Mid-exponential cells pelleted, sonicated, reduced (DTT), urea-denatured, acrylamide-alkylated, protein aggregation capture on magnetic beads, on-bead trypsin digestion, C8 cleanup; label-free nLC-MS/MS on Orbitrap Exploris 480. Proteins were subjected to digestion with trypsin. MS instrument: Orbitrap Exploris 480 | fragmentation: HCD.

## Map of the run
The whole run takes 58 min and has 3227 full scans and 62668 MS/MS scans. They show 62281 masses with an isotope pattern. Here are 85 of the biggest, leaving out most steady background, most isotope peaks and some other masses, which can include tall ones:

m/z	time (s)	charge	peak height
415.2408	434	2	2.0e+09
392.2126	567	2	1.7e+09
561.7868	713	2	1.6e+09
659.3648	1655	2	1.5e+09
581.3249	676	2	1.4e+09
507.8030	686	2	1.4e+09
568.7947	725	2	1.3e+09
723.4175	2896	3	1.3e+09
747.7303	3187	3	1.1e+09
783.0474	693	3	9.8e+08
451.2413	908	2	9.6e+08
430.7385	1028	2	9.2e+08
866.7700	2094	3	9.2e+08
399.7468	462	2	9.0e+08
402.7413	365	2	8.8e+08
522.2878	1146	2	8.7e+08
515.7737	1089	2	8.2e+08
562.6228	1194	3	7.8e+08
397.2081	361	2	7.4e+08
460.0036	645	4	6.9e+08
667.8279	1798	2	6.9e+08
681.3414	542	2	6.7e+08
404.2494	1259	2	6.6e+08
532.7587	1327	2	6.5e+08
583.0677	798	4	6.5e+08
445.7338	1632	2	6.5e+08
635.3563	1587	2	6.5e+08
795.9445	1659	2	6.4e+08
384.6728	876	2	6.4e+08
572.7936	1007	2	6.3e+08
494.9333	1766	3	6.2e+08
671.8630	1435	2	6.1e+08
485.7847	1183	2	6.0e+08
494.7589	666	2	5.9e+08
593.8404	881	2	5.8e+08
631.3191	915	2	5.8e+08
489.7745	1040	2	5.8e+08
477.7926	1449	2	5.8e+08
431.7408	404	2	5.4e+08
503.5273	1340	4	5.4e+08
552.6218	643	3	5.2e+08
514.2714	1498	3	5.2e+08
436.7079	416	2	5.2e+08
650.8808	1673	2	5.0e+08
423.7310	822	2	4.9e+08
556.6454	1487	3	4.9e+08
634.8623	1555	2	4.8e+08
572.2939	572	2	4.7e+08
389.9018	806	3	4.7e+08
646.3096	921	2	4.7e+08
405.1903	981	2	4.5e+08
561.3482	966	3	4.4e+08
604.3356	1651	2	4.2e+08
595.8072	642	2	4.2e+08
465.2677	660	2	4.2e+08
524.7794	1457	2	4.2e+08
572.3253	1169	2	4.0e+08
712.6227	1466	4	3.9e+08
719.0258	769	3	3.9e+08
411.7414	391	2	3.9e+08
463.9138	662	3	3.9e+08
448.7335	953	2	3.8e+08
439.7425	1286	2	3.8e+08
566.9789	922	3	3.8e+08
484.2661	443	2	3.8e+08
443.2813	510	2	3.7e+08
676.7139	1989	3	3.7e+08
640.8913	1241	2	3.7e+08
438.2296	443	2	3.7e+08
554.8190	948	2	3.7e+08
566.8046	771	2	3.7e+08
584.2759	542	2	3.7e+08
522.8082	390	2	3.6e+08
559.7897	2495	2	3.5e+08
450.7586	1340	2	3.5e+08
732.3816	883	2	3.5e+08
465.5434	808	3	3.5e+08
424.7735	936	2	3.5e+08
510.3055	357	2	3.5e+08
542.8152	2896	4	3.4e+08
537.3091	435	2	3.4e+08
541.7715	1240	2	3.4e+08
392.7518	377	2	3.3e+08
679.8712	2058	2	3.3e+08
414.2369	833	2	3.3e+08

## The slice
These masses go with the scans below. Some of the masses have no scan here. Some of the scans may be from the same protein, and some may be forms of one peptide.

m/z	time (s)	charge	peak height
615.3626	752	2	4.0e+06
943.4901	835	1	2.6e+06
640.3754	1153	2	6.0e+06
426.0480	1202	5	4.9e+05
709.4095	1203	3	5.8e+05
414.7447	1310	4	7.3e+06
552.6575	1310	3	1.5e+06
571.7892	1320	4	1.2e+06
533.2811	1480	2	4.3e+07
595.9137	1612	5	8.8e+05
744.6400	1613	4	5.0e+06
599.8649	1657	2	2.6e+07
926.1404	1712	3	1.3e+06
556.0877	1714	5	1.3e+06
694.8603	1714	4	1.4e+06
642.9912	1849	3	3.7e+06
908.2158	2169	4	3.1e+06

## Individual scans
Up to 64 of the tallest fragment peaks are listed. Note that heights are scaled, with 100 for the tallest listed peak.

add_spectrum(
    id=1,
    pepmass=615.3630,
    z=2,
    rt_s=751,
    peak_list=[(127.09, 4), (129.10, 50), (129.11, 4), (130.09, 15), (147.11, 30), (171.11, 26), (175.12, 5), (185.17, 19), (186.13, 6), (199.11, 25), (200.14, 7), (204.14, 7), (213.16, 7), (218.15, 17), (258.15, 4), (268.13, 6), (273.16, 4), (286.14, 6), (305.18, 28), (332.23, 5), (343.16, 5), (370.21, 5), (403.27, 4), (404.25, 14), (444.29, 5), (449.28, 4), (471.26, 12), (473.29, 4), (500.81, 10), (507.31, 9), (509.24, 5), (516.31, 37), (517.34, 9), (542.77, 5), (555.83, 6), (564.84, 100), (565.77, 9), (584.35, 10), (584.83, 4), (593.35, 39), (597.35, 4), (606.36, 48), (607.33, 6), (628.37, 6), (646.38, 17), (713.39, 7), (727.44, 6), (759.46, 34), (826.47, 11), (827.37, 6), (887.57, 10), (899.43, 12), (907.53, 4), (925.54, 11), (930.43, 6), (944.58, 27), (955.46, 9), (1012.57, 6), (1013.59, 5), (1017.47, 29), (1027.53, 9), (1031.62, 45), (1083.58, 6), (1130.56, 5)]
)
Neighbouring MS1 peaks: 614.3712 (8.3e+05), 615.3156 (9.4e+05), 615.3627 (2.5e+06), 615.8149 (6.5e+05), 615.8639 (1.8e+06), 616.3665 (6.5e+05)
Assignments: 147.11: y1, 218.15: y2, 305.18: y3, 404.25: y4, 517.34: y5, 646.38: y6, 759.46: y7, 887.57: y8, 444.29: y8(2+), 944.58: y9, 1031.62: y10, 516.31: y10(2+), 564.84: y11(2+), 199.11: b2, 286.14: b3, 343.16: b4, 471.26: b5, 584.35: b6, 713.39: b7, 826.47: b8, 925.54: b9, 1012.57: b10, 129.10: y1-H2O, 130.09: y1-NH3, 200.14: y2-H2O, 628.37: y6-H2O, 507.31: y10-H2O(2+), 555.83: y11-H2O(2+), 268.13: b3-H2O, 907.53: b9-H2O, 171.11: a2, 258.15: a3, 606.36: parent-H2O(2+), 185.17: internal IV-CO, 186.13: internal GK, 213.16: internal IV, 273.16: internal SGK, 370.21: internal PSGK
Match: TPSGKIEIVSAK (confident, 99%)
Protein: Thiosulfate reductase (C3Y92_16355, A0A4P6HN92, Solidesulfovibrio carbinolicus)

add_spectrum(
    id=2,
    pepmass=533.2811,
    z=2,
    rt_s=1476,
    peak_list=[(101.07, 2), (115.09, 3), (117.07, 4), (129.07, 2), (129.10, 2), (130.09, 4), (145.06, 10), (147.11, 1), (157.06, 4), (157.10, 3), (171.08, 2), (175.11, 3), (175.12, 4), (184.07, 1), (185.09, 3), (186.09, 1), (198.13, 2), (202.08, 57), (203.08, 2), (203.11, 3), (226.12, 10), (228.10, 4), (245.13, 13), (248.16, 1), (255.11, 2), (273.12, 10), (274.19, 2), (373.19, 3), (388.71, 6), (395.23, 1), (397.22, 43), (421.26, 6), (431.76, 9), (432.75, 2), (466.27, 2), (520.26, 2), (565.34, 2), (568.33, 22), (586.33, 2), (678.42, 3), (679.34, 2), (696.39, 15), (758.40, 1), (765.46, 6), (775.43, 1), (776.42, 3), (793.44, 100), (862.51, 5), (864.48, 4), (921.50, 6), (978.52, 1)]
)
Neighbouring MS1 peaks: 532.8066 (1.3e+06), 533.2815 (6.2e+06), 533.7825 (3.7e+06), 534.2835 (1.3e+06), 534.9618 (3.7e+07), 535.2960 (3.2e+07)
Assignments: 175.12: y1, 274.19: y2, 421.26: y3, 568.33: y4, 696.39: y5, 793.44: y6, 397.22: y6(2+), 864.48: y7, 921.50: y8, 978.52: y9, 145.06: b2, 202.08: b3, 273.12: b4, 776.42: y6-NH3, 388.71: y6-NH3(2+), 184.07: b3-H2O, 255.11: b4-H2O, 117.07: a2, 245.13: a4, 129.07: internal GA, 186.09: internal GGA, 198.13: internal PQ-CO, 226.12: internal PQ, 373.19: internal PQF, 520.26: internal PQFF, 101.07: Imm-Q
Match: SGGAPQFFVR (confident, 99%)
Protein: Thiosulfate reductase (C3Y92_16355, A0A4P6HN92, Solidesulfovibrio carbinolicus)
Apparently also in the isolation window: TTPSIVAFTK (2+, m/z 532.81): 147.11: y1, 248.16: y2, 395.23: y3, 466.27: y4, 565.34: y5, 678.42: y6, 765.46: y7, 862.51: y8

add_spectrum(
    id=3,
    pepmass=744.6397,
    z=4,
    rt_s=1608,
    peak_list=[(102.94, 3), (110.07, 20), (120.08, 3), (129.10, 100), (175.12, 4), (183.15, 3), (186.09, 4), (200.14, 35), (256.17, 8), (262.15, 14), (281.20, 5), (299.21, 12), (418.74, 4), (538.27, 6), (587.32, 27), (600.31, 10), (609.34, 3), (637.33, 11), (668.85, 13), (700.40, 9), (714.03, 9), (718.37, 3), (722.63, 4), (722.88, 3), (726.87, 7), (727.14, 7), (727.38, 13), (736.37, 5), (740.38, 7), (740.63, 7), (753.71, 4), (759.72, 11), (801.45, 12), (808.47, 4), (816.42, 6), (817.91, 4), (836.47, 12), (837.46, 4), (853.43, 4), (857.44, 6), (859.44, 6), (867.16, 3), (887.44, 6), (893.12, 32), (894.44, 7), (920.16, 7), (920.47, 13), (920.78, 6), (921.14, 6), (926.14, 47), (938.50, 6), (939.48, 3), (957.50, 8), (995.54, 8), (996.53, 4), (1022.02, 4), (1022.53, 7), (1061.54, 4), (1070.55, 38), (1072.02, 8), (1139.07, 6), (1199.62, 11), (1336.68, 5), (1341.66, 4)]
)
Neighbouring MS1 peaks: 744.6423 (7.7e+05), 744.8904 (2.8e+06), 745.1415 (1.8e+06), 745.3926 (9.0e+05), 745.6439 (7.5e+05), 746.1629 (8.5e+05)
Assignments: 175.12: y1, 262.15: y2, 587.32: y5, 700.40: y6, 801.45: y7, 938.50: y8, 995.54: y9, 1199.62: y11, 600.31: y11(2+), 1336.68: y12, 668.85: y12(2+), 857.44: y15(2+), 957.50: y17(2+), 1022.02: y18(2+), 1070.55: y19(2+), 714.03: y19(3+), 1139.07: y20(2+), 759.72: y20(3+), 816.42: y22(3+), 859.44: y23(3+), 893.12: y24(3+), 926.14: y25(3+), 200.14: b2, 299.21: b3, 836.47: b8, 418.74: b8(2+), 1061.54: y19-H2O(2+), 281.20: b3-H2O, 808.47: a8, 740.38: parent-NH3(4+), 110.07: Imm-H, 120.08: Imm-F, 740.63: parent-NH3(4+) iso1, 1022.53: y18(2+) iso1
Match: AKVTEGIHPETVFMVHGFGHTLPVESR (confident, 99%)
Protein: Thiosulfate reductase (C3Y92_16355, A0A4P6HN92, Solidesulfovibrio carbinolicus)

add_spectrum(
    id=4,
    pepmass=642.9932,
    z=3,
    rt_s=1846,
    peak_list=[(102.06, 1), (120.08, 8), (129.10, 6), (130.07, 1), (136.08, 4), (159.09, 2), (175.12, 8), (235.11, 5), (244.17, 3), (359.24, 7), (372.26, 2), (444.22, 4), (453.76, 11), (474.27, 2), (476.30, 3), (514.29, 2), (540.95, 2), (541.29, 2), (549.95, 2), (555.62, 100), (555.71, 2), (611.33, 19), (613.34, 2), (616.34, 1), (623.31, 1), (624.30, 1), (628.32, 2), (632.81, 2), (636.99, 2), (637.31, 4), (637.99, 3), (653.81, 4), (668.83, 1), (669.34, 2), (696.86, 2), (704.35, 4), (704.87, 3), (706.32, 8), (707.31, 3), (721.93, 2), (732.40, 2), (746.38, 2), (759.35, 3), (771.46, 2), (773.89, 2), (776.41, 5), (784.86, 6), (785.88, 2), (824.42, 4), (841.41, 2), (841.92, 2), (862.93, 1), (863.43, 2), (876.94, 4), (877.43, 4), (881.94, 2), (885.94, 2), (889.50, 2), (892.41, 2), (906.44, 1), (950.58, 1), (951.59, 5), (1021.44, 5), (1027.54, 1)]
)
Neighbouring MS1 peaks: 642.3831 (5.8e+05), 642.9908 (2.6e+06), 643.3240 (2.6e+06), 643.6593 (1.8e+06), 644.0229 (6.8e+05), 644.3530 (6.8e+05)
Assignments: 175.12: y1, 359.24: y3, 474.27: y4, 453.76: y7(2+), 611.33: y9(2+), 668.83: y10(2+), 704.35: y11(2+), 555.62: y13(3+), 706.32: b6, 892.41: b7, 1021.44: b8, 784.86: b12(2+), 841.41: b13(2+), 876.94: b14(2+), 613.34: y5-NH3, 776.41: y6-NH3, 889.50: y7-NH3, 773.89: y12-NH3(2+), 824.42: y13-NH3(2+), 881.94: y14-NH3(2+), 235.11: a2, 636.99: parent-H2O(3+), 637.31: parent-NH3(3+), 444.22: internal DTRA, 102.06: Imm-E, 120.08: Imm-F, 136.08: Imm-Y, 159.09: Imm-W, 669.34: y10(2+) iso1, 841.92: b13(2+) iso1
Match: FDTRADWEIYRDLAR (confident, 99%)
Protein: Thiosulfate reductase (C3Y92_16355, A0A4P6HN92, Solidesulfovibrio carbinolicus)

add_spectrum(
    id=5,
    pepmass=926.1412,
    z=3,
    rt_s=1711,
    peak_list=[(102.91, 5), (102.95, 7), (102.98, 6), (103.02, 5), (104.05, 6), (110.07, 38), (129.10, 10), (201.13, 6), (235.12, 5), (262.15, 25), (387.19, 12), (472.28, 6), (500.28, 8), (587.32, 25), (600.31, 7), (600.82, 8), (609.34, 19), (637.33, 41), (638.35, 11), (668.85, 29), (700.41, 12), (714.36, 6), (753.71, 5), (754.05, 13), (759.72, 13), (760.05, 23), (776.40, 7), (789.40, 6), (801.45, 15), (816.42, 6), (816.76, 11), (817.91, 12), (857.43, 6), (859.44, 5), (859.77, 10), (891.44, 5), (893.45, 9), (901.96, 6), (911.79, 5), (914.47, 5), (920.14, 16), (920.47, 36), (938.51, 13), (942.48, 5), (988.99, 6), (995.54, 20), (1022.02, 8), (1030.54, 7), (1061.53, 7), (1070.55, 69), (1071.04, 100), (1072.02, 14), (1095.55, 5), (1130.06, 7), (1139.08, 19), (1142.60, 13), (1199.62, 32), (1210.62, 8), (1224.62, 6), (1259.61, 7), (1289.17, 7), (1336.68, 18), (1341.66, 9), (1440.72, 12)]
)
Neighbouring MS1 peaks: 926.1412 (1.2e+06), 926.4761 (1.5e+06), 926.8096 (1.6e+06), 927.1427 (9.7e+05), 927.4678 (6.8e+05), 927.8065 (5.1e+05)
Relative to scan 3, the neutral mass is about 199.13 Da lighter. The peaks in common include that scan's y11(2+), y12, y12(2+), y15(2+), y18(2+), y19(2+), y20(2+) and y22(3+). Moved by the same mass: scan 3's b8 to 637.33 (b6 here).
Assignments: 262.15: y2, 587.32: y5, 700.41: y6, 801.45: y7, 938.51: y8, 995.54: y9, 1142.60: y10, 1199.62: y11, 600.31: y11(2+), 1336.68: y12, 668.85: y12(2+), 857.43: y15(2+), 1022.02: y18(2+), 1070.55: y19(2+), 1139.08: y20(2+), 816.42: y22(3+), 201.13: b2, 387.19: b4, 500.28: b5, 637.33: b6, 1210.62: b11, 1341.66: b12, 1440.72: b13, 789.40: b14(2+), 817.91: b15(2+), 891.44: b16(2+), 1095.55: b20(2+), 1061.53: y19-H2O(2+), 1130.06: y20-H2O(2+), 472.28: a5, 609.34: a6, 920.14: parent-H2O(3+), 920.47: parent-NH3(3+), 235.12: internal HP, 104.05: Imm-M, 110.07: Imm-H, 600.82: y11(2+) iso1, 816.76: y22(3+) iso1, 1071.04: y19(2+) iso1
Match: VTEGIHPETVFMVHGFGHTLPVESR (confident, 99%)
Protein: Thiosulfate reductase (C3Y92_16355, A0A4P6HN92, Solidesulfovibrio carbinolicus)

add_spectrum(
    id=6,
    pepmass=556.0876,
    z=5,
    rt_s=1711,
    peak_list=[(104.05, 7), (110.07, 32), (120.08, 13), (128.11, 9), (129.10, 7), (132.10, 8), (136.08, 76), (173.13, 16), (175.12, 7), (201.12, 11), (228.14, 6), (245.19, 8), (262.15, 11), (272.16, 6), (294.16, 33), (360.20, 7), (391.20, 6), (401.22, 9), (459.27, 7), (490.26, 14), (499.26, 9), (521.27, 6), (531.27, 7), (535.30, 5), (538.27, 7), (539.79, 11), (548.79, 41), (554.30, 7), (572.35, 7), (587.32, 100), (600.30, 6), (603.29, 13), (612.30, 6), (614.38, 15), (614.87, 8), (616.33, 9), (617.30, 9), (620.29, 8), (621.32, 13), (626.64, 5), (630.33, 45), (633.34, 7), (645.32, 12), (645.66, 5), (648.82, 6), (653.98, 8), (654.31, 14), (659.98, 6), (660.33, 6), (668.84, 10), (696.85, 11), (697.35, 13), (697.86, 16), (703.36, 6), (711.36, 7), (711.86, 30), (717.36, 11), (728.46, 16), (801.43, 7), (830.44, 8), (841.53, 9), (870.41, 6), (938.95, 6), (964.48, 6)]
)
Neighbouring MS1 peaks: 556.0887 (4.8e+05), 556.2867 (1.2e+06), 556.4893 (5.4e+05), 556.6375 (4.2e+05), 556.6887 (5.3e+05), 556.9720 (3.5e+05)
Same neutral mass as scan 5, at another charge and at about the same time. The peaks in common include that scan's b2, y2, y5, y7, y11(2+) and y12(2+).
Assignments: 175.12: y1, 262.15: y2, 391.20: y3, 490.26: y4, 587.32: y5, 294.16: y5(2+), 801.43: y7, 401.22: y7(2+), 600.30: y11(2+), 668.84: y12(2+), 201.12: b2, 964.48: b9, 660.33: y12-NH3(2+), 711.86: b13-H2O(2+), 173.13: a2, 104.05: Imm-M, 110.07: Imm-H, 120.08: Imm-F
Match: VTEGIHPETVFMVHGFGHTLPVESR (probable, 90%)
Protein: Thiosulfate reductase (C3Y92_16355, A0A4P6HN92, Solidesulfovibrio carbinolicus)

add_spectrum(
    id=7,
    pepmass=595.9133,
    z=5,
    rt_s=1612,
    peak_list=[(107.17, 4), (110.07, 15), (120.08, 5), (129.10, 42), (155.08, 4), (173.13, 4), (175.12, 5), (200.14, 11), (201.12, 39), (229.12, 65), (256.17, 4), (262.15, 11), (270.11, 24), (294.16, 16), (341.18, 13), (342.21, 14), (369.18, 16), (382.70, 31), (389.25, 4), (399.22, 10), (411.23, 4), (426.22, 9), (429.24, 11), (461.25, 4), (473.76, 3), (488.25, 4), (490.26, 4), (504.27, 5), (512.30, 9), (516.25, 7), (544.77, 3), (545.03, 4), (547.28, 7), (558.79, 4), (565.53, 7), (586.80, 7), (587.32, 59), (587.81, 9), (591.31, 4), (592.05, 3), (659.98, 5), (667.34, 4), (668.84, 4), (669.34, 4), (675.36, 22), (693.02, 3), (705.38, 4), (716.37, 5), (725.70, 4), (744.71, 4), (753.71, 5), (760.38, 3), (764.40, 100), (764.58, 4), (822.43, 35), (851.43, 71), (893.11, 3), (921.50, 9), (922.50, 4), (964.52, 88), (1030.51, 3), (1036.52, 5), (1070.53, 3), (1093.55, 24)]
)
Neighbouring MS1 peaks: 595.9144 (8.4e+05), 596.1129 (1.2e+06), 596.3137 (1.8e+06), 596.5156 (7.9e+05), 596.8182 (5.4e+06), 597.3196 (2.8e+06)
The same neutral mass as scan 3, at another charge and at about the same time. The peaks in common include scan 3's b2, y1, y2, y5, y12(2+), y19(2+) and y24(3+).
Assignments: 175.12: y1, 262.15: y2, 490.26: y4, 587.32: y5, 294.16: y5(2+), 668.84: y12(2+), 1070.53: y19(2+), 893.11: y24(3+), 200.14: b2, 705.38: b13(2+), 725.70: b20(3+), 591.31: y11-H2O(2+), 110.07: Imm-H, 120.08: Imm-F, 669.34: y12(2+) iso1
Match: AKVTEGIHPETVFMVHGFGHTLPVESR (probable, 90%)
Protein: Thiosulfate reductase (C3Y92_16355, A0A4P6HN92, Solidesulfovibrio carbinolicus)
Apparently also in the isolation window: QM(ox)SLLLRRPPGREAYPGDVFYLHSR (5+, m/z 595.72): 675.36: y5, 822.43: y6, 921.50: y7, 1036.52: y8

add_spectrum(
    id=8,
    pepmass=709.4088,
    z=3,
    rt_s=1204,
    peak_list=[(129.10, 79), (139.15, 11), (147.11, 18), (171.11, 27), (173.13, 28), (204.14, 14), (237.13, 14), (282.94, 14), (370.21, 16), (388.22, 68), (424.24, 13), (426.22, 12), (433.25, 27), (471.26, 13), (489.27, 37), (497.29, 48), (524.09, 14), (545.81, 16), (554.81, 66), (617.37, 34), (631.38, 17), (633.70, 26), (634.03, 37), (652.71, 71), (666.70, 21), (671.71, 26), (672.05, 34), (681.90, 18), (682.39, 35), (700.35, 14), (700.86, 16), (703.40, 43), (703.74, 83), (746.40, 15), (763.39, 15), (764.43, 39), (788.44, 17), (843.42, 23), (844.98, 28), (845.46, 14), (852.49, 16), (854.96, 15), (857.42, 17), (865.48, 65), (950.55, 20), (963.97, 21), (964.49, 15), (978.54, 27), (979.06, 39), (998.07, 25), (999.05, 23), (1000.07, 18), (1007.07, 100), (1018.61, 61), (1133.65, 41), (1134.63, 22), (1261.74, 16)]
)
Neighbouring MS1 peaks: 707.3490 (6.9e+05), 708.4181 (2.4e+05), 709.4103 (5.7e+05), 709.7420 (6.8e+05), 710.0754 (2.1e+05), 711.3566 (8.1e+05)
Assignments: 147.11: y1, 204.14: y2, 388.22: y4, 489.27: y5, 617.37: y6, 764.43: y7, 865.48: y8, 433.25: y8(2+), 497.29: y9(2+), 554.81: y10(2+), 788.44: y14(2+), 844.98: y15(2+), 633.70: y17(3+), 978.54: y18(2+), 652.71: y18(3+), 1007.07: y19(2+), 171.11: b2, 1018.61: b10, 1133.65: b11, 1261.74: b12, 631.38: b12(2+), 681.90: b13(2+), 129.10: y1-H2O, 370.21: y4-H2O, 471.26: y5-H2O, 424.24: y8-H2O(2+), 998.07: y19-H2O(2+), 703.40: parent-H2O(3+), 703.74: parent-NH3(3+), 634.03: y17(3+) iso1
Match: LGGPLLRPVDDKTFKTPSGK (confident, 99%)
Protein: Thiosulfate reductase (C3Y92_16355, A0A4P6HN92, Solidesulfovibrio carbinolicus)

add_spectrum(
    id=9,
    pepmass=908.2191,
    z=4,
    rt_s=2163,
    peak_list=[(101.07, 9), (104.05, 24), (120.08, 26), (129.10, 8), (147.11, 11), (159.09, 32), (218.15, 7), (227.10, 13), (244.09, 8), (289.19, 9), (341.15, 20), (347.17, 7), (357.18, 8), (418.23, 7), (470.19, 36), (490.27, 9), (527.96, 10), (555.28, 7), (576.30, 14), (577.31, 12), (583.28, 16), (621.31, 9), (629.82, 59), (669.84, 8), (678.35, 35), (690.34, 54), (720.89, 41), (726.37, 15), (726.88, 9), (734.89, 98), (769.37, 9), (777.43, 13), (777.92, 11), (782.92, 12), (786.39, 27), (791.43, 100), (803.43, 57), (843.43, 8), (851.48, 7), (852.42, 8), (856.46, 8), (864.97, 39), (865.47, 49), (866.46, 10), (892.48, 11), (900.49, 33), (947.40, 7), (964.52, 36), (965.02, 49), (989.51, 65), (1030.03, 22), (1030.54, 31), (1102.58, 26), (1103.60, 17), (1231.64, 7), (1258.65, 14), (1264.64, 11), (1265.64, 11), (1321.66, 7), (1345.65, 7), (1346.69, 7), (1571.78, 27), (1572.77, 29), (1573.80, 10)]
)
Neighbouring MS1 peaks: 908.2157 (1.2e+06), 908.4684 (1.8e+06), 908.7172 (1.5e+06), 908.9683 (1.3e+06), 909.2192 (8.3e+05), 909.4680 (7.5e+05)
Assignments: 147.11: y1, 218.15: y2, 289.19: y3, 418.23: y4, 576.30: y6, 690.34: y7, 803.43: y8, 989.51: y9, 1102.58: y10, 1231.64: y11, 1345.65: y12, 1571.78: y14, 786.39: y14(2+), 1030.54: b10, 1258.65: b12, 629.82: b12(2+), 678.35: b13(2+), 734.89: b14(2+), 490.27: b14(3+), 791.43: b15(2+), 527.96: b15(3+), 864.97: b16(2+), 900.49: b17(2+), 964.52: b18(2+), 1030.03: b19(2+), 1264.64: b23(2+), 843.43: b23(3+), 621.31: b12-NH3(2+), 669.84: b13-NH3(2+), 726.37: b14-NH3(2+), 782.92: b15-NH3(2+), 856.46: b16-NH3(2+), 129.10: a2, 227.10: internal PE, 244.09: internal EN, 341.15: internal PEN, 347.17: internal FAQ, 357.18: internal NEL, 470.19: internal PENE, 583.28: internal PENEL, 101.07: Imm-Q, 104.05: Imm-M, 120.08: Imm-F, 159.09: Imm-W, 865.47: b16(2+) iso1, 965.02: b18(2+) iso1, 1572.77: y14 iso1
Match: VGLHTQGHTVNNPLLFAQMPENELWINSAEAAK (confident, 99%)
Protein: Thiosulfate reductase (C3Y92_16355, A0A4P6HN92, Solidesulfovibrio carbinolicus)

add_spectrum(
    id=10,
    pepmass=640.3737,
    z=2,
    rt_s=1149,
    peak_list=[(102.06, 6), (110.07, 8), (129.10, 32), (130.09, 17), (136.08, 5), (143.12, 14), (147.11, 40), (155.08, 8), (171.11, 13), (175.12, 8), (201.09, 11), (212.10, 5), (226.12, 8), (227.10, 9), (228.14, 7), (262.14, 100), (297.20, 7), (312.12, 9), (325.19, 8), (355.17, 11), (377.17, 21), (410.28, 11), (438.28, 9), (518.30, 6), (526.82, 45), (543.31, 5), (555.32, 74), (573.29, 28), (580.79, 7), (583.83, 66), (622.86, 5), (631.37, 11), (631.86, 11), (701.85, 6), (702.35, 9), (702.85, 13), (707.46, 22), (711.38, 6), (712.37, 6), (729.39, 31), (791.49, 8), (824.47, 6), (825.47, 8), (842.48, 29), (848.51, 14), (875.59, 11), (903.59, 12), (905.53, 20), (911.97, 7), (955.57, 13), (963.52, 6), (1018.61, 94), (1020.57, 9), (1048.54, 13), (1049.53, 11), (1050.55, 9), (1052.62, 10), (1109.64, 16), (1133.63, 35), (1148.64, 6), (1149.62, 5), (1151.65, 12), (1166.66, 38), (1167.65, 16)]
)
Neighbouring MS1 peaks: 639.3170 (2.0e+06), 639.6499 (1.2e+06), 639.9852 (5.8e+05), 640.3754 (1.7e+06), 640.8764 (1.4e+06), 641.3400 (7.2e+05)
Against scan 8, this peptide measures about 846.47 Da lighter. Shared peaks include that scan's b2, b10, b11 and y1. Moved by the same mass, divided by the ion's charge: scan 8's y19(2+) to 583.83 (y11(2+) here).
Assignments: 147.11: y1, 262.14: y2, 377.17: y3, 573.29: y5, 729.39: y6, 842.48: y7, 955.57: y8, 1052.62: y9, 526.82: y9(2+), 1109.64: y10, 555.32: y10(2+), 1166.66: y11, 583.83: y11(2+), 171.11: b2, 228.14: b3, 325.19: b4, 438.28: b5, 707.46: b7, 903.59: b9, 1018.61: b10, 1133.63: b11, 129.10: y1-H2O, 130.09: y1-NH3, 711.38: y6-H2O, 712.37: y6-NH3, 824.47: y7-H2O, 518.30: y9-NH3(2+), 1148.64: y11-H2O, 1149.62: y11-NH3, 143.12: a2, 297.20: a4, 410.28: a5, 875.59: a9, 631.37: parent-H2O(2+), 631.86: parent-NH3(2+), 155.08: internal GP, 212.10: internal GGP
Match: LGGPLLRPVDDK (confident, 99%)
Protein: Thiosulfate reductase (C3Y92_16355, A0A4P6HN92, Solidesulfovibrio carbinolicus)

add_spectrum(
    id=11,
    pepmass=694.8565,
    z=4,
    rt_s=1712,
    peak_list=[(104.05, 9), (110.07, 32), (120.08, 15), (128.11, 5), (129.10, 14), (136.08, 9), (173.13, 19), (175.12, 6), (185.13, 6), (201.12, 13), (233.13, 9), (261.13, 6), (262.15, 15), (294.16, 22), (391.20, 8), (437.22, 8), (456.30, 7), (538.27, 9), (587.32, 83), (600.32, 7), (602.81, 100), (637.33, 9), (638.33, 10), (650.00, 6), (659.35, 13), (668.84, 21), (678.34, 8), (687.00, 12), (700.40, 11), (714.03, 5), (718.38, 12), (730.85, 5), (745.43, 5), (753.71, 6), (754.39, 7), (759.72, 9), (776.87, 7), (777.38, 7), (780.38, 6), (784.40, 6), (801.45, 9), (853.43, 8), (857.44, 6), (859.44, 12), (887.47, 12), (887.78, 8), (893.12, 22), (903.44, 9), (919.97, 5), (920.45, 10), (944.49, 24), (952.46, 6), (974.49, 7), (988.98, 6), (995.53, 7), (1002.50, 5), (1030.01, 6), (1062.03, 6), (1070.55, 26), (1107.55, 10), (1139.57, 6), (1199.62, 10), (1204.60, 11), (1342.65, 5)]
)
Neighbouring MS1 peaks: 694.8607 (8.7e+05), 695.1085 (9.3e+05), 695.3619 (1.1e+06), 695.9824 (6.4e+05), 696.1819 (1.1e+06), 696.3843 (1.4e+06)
Same neutral mass as scan 6, in a different charge state and at about the same time. Shared peaks include scan 6's y1, y2, y3, y5, y5(2+), y7, y11(2+) and y12(2+).
Assignments: 175.12: y1, 262.15: y2, 391.20: y3, 587.32: y5, 294.16: y5(2+), 700.40: y6, 801.45: y7, 995.53: y9, 1199.62: y11, 600.32: y11(2+), 668.84: y12(2+), 718.38: y13(2+), 857.44: y15(2+), 1070.55: y19(2+), 714.03: y19(3+), 759.72: y20(3+), 859.44: y23(3+), 893.12: y24(3+), 201.12: b2, 637.33: b6, 919.97: b17(2+), 1062.03: y19-NH3(2+), 780.38: b14-H2O(2+), 1030.01: b19-H2O(2+), 173.13: a2, 437.22: internal EGIH, 104.05: Imm-M, 110.07: Imm-H, 120.08: Imm-F
Match: VTEGIHPETVFMVHGFGHTLPVESR (confident, 99%)
Protein: Thiosulfate reductase (C3Y92_16355, A0A4P6HN92, Solidesulfovibrio carbinolicus)

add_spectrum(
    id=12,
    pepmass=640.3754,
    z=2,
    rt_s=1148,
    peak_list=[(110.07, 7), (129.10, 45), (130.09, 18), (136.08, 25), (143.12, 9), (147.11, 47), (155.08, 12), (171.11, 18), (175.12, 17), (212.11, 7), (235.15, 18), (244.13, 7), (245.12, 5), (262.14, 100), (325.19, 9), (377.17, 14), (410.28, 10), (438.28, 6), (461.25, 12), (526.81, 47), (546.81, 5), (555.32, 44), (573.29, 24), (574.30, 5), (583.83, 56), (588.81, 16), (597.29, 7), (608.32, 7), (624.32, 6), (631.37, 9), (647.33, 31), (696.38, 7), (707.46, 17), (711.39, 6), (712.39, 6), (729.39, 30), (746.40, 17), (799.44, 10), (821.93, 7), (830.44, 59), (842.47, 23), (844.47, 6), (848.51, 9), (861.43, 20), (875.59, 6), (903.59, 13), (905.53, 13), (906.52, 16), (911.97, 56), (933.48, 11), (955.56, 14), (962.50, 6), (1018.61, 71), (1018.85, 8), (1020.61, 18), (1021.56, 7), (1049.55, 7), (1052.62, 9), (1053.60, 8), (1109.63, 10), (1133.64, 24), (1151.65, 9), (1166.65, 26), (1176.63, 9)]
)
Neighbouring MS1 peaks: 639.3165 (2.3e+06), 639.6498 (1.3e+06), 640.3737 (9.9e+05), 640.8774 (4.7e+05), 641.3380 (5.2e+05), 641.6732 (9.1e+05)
Same precursor as scan 10 and at about the same time. Shared peaks include that scan's y7, y8, y9, y9(2+), y10, y10(2+), y11 and y11(2+).
Assignments: 147.11: y1, 262.14: y2, 377.17: y3, 573.29: y5, 729.39: y6, 842.47: y7, 955.56: y8, 1052.62: y9, 526.81: y9(2+), 1109.63: y10, 555.32: y10(2+), 1166.65: y11, 583.83: y11(2+), 171.11: b2, 325.19: b4, 438.28: b5, 707.46: b7, 903.59: b9, 1018.61: b10, 1133.64: b11, 129.10: y1-H2O, 130.09: y1-NH3, 244.13: y2-H2O, 245.12: y2-NH3, 711.39: y6-H2O, 546.81: y10-NH3(2+), 143.12: a2, 410.28: a5, 875.59: a9, 631.37: parent-H2O(2+), 155.08: internal GP, 212.11: internal GGP
Match: LGGPLLRPVDDK (confident, 99%)
Protein: Thiosulfate reductase (C3Y92_16355, A0A4P6HN92, Solidesulfovibrio carbinolicus)
Apparently also in the isolation window: VYSGRLEAGKDVWNATR (3+, m/z 641.34): 175.12: y1, 461.25: y4, 647.33: y5, 746.40: y6, 861.43: y7

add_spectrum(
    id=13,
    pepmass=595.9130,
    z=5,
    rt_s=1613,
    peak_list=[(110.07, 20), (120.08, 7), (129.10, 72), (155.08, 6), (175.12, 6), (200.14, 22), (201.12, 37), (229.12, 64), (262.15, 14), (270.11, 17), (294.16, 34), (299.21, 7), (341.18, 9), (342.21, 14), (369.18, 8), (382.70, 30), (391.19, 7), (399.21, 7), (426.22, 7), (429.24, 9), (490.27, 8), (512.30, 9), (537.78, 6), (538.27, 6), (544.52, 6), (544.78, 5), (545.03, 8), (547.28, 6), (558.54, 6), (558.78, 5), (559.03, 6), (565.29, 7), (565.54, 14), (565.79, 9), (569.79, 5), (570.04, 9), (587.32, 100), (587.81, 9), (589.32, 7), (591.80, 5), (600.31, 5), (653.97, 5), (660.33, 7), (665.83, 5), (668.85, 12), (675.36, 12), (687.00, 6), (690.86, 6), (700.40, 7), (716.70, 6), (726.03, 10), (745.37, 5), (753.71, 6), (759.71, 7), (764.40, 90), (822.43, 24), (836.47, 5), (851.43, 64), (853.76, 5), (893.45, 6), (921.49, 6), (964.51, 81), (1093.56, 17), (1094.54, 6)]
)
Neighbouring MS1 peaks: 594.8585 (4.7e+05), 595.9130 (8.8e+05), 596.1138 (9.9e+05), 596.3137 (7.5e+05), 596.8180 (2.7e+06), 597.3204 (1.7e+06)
Same neutral mass as scan 3, in a different charge state and at about the same time. Recurring here: that scan's b8, y1, y2, y5, y6, y11(2+), y12(2+) and y20(3+).
Assignments: 175.12: y1, 262.15: y2, 391.19: y3, 490.27: y4, 587.32: y5, 294.16: y5(2+), 700.40: y6, 600.31: y11(2+), 668.85: y12(2+), 759.71: y20(3+), 200.14: b2, 299.21: b3, 836.47: b8, 921.49: y8-NH3, 591.80: y11-NH3(2+), 660.33: y12-NH3(2+), 110.07: Imm-H, 120.08: Imm-F
Match: AKVTEGIHPETVFMVHGFGHTLPVESR (probable, 90%)
Protein: Thiosulfate reductase (C3Y92_16355, A0A4P6HN92, Solidesulfovibrio carbinolicus)
Apparently also in the isolation window: QM(ox)SLLLRRPPGREAYPGDVFYLHSR (5+, m/z 595.72): 399.21: y3, 512.30: y4, 675.36: y5, 822.43: y6

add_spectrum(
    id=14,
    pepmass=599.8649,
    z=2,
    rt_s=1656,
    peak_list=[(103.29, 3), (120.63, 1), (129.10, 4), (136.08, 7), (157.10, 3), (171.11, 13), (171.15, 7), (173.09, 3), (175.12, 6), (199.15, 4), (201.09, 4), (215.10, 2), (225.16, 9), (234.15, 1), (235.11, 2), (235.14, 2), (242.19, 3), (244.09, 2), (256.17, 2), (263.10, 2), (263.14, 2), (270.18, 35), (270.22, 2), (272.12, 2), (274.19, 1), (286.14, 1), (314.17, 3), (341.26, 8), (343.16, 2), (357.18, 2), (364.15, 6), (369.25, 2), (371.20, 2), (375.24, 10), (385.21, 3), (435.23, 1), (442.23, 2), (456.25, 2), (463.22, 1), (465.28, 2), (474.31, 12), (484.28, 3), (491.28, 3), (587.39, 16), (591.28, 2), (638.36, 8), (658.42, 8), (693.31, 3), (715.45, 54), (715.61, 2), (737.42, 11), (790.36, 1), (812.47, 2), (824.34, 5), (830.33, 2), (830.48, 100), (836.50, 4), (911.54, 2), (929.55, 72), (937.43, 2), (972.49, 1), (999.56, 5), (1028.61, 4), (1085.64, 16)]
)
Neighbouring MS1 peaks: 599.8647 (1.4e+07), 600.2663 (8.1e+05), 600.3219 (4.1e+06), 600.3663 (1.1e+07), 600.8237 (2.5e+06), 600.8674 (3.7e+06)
Assignments: 175.12: y1, 274.19: y2, 375.24: y3, 474.31: y4, 587.39: y5, 658.42: y6, 715.45: y7, 830.48: y8, 929.55: y9, 465.28: y9(2+), 1028.61: y10, 1085.64: y11, 171.11: b2, 270.18: b3, 369.25: b4, 484.28: b5, 812.47: y8-H2O, 911.54: y9-H2O, 242.19: a3, 341.26: a4, 129.10: internal GV-CO, 157.10: internal GV, 171.15: internal VV-CO, 199.15: internal VV, 215.10: internal VD, 244.09: internal DGA, 256.17: internal GVV, 272.12: internal VDG, 314.17: internal VVD, 343.16: internal VDGA, 357.18: internal DGAL, 371.20: internal GVVD
Match: LGVVDGALVTVR (confident, 99%)
Protein: Thiosulfate reductase (C3Y92_16355, A0A4P6HN92, Solidesulfovibrio carbinolicus)
Apparently also in the isolation window: AEYVVFGSISK (2+, m/z 600.32): 201.09: b2, 234.15: y2, 364.15: b3, 463.22: b4, 491.28: y5, 638.36: y6, 737.42: y7, 836.50: y8, 999.56: y9

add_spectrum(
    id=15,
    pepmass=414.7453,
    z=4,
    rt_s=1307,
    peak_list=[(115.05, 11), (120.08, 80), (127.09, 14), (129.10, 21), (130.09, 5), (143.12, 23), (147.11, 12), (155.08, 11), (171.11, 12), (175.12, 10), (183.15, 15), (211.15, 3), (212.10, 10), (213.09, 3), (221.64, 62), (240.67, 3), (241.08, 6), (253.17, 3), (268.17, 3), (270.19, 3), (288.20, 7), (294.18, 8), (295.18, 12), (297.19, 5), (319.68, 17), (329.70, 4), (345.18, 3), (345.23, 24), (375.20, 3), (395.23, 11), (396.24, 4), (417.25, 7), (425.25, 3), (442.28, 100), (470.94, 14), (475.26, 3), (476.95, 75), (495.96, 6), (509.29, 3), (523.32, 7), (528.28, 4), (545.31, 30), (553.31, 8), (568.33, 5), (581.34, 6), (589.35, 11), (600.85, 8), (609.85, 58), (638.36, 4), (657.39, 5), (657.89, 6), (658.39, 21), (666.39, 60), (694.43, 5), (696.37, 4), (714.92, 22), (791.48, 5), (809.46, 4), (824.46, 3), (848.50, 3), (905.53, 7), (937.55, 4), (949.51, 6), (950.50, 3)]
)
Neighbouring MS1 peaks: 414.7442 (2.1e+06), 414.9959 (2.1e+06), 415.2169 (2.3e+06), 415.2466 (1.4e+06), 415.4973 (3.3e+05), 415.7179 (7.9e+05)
Relative to scan 12, this peptide measures about 376.22 Da heavier. The peaks in common include scan 12's b2 and y1. Shifted by that mass, divided by the ion's charge: that scan's y2 to 638.36 (y5 here), y5 to 949.51 (y8 here), y9(2+) to 714.92 (y12(2+) here).
Assignments: 147.11: y1, 294.18: y2, 395.23: y3, 523.32: y4, 638.36: y5, 319.68: y5(2+), 949.51: y8, 475.26: y8(2+), 553.31: y9(2+), 609.85: y10(2+), 666.39: y11(2+), 714.92: y12(2+), 476.95: y12(3+), 495.96: y13(3+), 171.11: b2, 129.10: y1-H2O, 130.09: y1-NH3, 600.85: y10-H2O(2+), 657.39: y11-H2O(2+), 345.23: b7-H2O(2+), 143.12: a2, 115.05: internal GG, 127.09: internal GP-CO, 155.08: internal GP, 183.15: internal PL-CO, 211.15: internal PL, 212.10: internal GGP, 268.17: internal GPL, 270.19: internal LR, 345.18: internal DKT, 120.08: Imm-F, 657.89: y11-H2O(2+) iso1
Match: LGGPLLRPVDDKTFK (confident, 99%)
Protein: Thiosulfate reductase (C3Y92_16355, A0A4P6HN92, Solidesulfovibrio carbinolicus)

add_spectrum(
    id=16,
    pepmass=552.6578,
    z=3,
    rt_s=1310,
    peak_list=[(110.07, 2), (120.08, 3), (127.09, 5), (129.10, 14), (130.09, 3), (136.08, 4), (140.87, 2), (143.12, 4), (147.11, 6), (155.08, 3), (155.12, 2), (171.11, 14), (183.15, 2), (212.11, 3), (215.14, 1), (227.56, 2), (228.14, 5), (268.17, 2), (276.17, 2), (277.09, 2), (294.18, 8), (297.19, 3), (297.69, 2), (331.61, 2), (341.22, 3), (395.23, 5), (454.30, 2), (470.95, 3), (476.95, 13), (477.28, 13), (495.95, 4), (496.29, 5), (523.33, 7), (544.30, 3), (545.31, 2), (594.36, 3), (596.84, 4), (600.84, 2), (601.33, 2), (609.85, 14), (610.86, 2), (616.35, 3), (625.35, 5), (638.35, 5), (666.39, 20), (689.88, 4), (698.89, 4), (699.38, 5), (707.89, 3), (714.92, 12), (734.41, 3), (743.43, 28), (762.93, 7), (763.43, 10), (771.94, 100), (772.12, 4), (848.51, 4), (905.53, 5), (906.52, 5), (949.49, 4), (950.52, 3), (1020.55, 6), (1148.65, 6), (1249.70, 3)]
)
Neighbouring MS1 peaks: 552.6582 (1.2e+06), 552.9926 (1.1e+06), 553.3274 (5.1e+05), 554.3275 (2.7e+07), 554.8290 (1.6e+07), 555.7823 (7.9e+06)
The same neutral mass as scan 15, in a different charge state and at about the same time. Recurring here: scan 15's y3, y4, y5, y10(2+), y11(2+), y12(2+), y12(3+) and y13(3+).
Assignments: 147.11: y1, 294.18: y2, 395.23: y3, 523.33: y4, 638.35: y5, 609.85: y10(2+), 666.39: y11(2+), 714.92: y12(2+), 476.95: y12(3+), 743.43: y13(2+), 495.95: y13(3+), 771.94: y14(2+), 171.11: b2, 228.14: b3, 129.10: y1-H2O, 130.09: y1-NH3, 544.30: y9-H2O(2+), 600.84: y10-H2O(2+), 601.33: y10-NH3(2+), 762.93: y14-H2O(2+), 763.43: y14-NH3(2+), 143.12: a2, 127.09: internal GP-CO, 155.08: internal GP, 212.11: internal GGP, 268.17: internal GPL, 120.08: Imm-F, 477.28: y12(3+) iso1
Match: LGGPLLRPVDDKTFK (confident, 99%)
Protein: Thiosulfate reductase (C3Y92_16355, A0A4P6HN92, Solidesulfovibrio carbinolicus)

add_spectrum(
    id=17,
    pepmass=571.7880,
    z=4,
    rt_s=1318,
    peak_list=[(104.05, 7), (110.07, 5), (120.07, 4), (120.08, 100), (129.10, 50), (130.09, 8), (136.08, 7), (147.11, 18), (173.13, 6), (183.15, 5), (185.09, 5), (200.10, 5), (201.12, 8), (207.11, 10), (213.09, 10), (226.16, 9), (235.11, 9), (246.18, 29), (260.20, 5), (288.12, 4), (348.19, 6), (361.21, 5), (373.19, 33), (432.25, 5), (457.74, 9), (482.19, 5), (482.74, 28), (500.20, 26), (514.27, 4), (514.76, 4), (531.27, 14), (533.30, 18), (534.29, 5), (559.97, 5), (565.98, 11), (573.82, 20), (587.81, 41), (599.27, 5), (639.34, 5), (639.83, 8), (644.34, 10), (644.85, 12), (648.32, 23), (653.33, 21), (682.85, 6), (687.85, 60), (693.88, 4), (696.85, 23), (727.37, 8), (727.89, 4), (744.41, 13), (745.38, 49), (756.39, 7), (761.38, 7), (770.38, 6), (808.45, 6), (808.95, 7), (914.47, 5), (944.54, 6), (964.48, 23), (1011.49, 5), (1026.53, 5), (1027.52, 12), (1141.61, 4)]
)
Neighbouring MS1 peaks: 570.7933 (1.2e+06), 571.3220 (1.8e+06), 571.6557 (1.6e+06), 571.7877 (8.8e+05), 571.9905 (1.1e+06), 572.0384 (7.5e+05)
Assignments: 147.11: y1, 246.18: y2, 361.21: y3, 432.25: y4, 533.30: y5, 648.32: y6, 745.38: y7, 373.19: y7(2+), 235.11: b2, 348.19: b3, 964.48: b8, 482.74: b8(2+), 531.27: b9(2+), 587.81: b10(2+), 653.33: b11(2+), 696.85: b12(2+), 770.38: b13(2+), 129.10: y1-H2O, 130.09: y1-NH3, 687.85: b12-H2O(2+), 761.38: b13-H2O(2+), 207.11: a2, 185.09: internal DP-CO, 213.09: internal DP, 288.12: internal DTA, 500.20: internal PDTAD, 599.27: internal PDTADV, 104.05: Imm-M, 110.07: Imm-H, 120.08: Imm-F, 136.08: Imm-Y
Match: AYIAHRHDPLMSFPDTADVK (confident, 99%)
Protein: Thiosulfate reductase (C3Y92_16355, A0A4P6HN92, Solidesulfovibrio carbinolicus)

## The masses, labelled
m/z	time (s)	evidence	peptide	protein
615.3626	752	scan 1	TPSGKIEIVSAK	Thiosulfate reductase (A0A4P6HN92)
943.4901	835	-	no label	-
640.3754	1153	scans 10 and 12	LGGPLLRPVDDK	Thiosulfate reductase (A0A4P6HN92)
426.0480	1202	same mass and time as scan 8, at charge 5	LGGPLLRPVDDKTFKTPSGK	Thiosulfate reductase (A0A4P6HN92)
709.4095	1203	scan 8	LGGPLLRPVDDKTFKTPSGK	Thiosulfate reductase (A0A4P6HN92)
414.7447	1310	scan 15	LGGPLLRPVDDKTFK	Thiosulfate reductase (A0A4P6HN92)
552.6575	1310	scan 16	LGGPLLRPVDDKTFK	Thiosulfate reductase (A0A4P6HN92)
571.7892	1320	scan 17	AYIAHRHDPLMSFPDTADVK	Thiosulfate reductase (A0A4P6HN92)
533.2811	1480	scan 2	SGGAPQFFVR	Thiosulfate reductase (A0A4P6HN92)
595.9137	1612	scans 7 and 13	AKVTEGIHPETVFMVHGFGHTLPVESR	Thiosulfate reductase (A0A4P6HN92)
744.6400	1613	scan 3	AKVTEGIHPETVFMVHGFGHTLPVESR	Thiosulfate reductase (A0A4P6HN92)
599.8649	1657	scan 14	LGVVDGALVTVR	Thiosulfate reductase (A0A4P6HN92)
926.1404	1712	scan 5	VTEGIHPETVFMVHGFGHTLPVESR	Thiosulfate reductase (A0A4P6HN92)
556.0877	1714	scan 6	VTEGIHPETVFMVHGFGHTLPVESR	Thiosulfate reductase (A0A4P6HN92)
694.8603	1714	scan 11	VTEGIHPETVFMVHGFGHTLPVESR	Thiosulfate reductase (A0A4P6HN92)
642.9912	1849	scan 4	FDTRADWEIYRDLAR	Thiosulfate reductase (A0A4P6HN92)
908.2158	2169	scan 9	VGLHTQGHTVNNPLLFAQMPENELWINSAEAAK	Thiosulfate reductase (A0A4P6HN92)

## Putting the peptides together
- Scans 1, 2, 3, 4, 5, 6, 7, 8, 9, 10, 11, 12, 13, 14, 15, 16 and 17: 11 peptides of Thiosulfate reductase (C3Y92_16355, A0A4P6HN92, Solidesulfovibrio carbinolicus). These scans cover residues 390-409, 452-461, 469-483, 521-547, 577-621 and 631-657 of its 695 residues.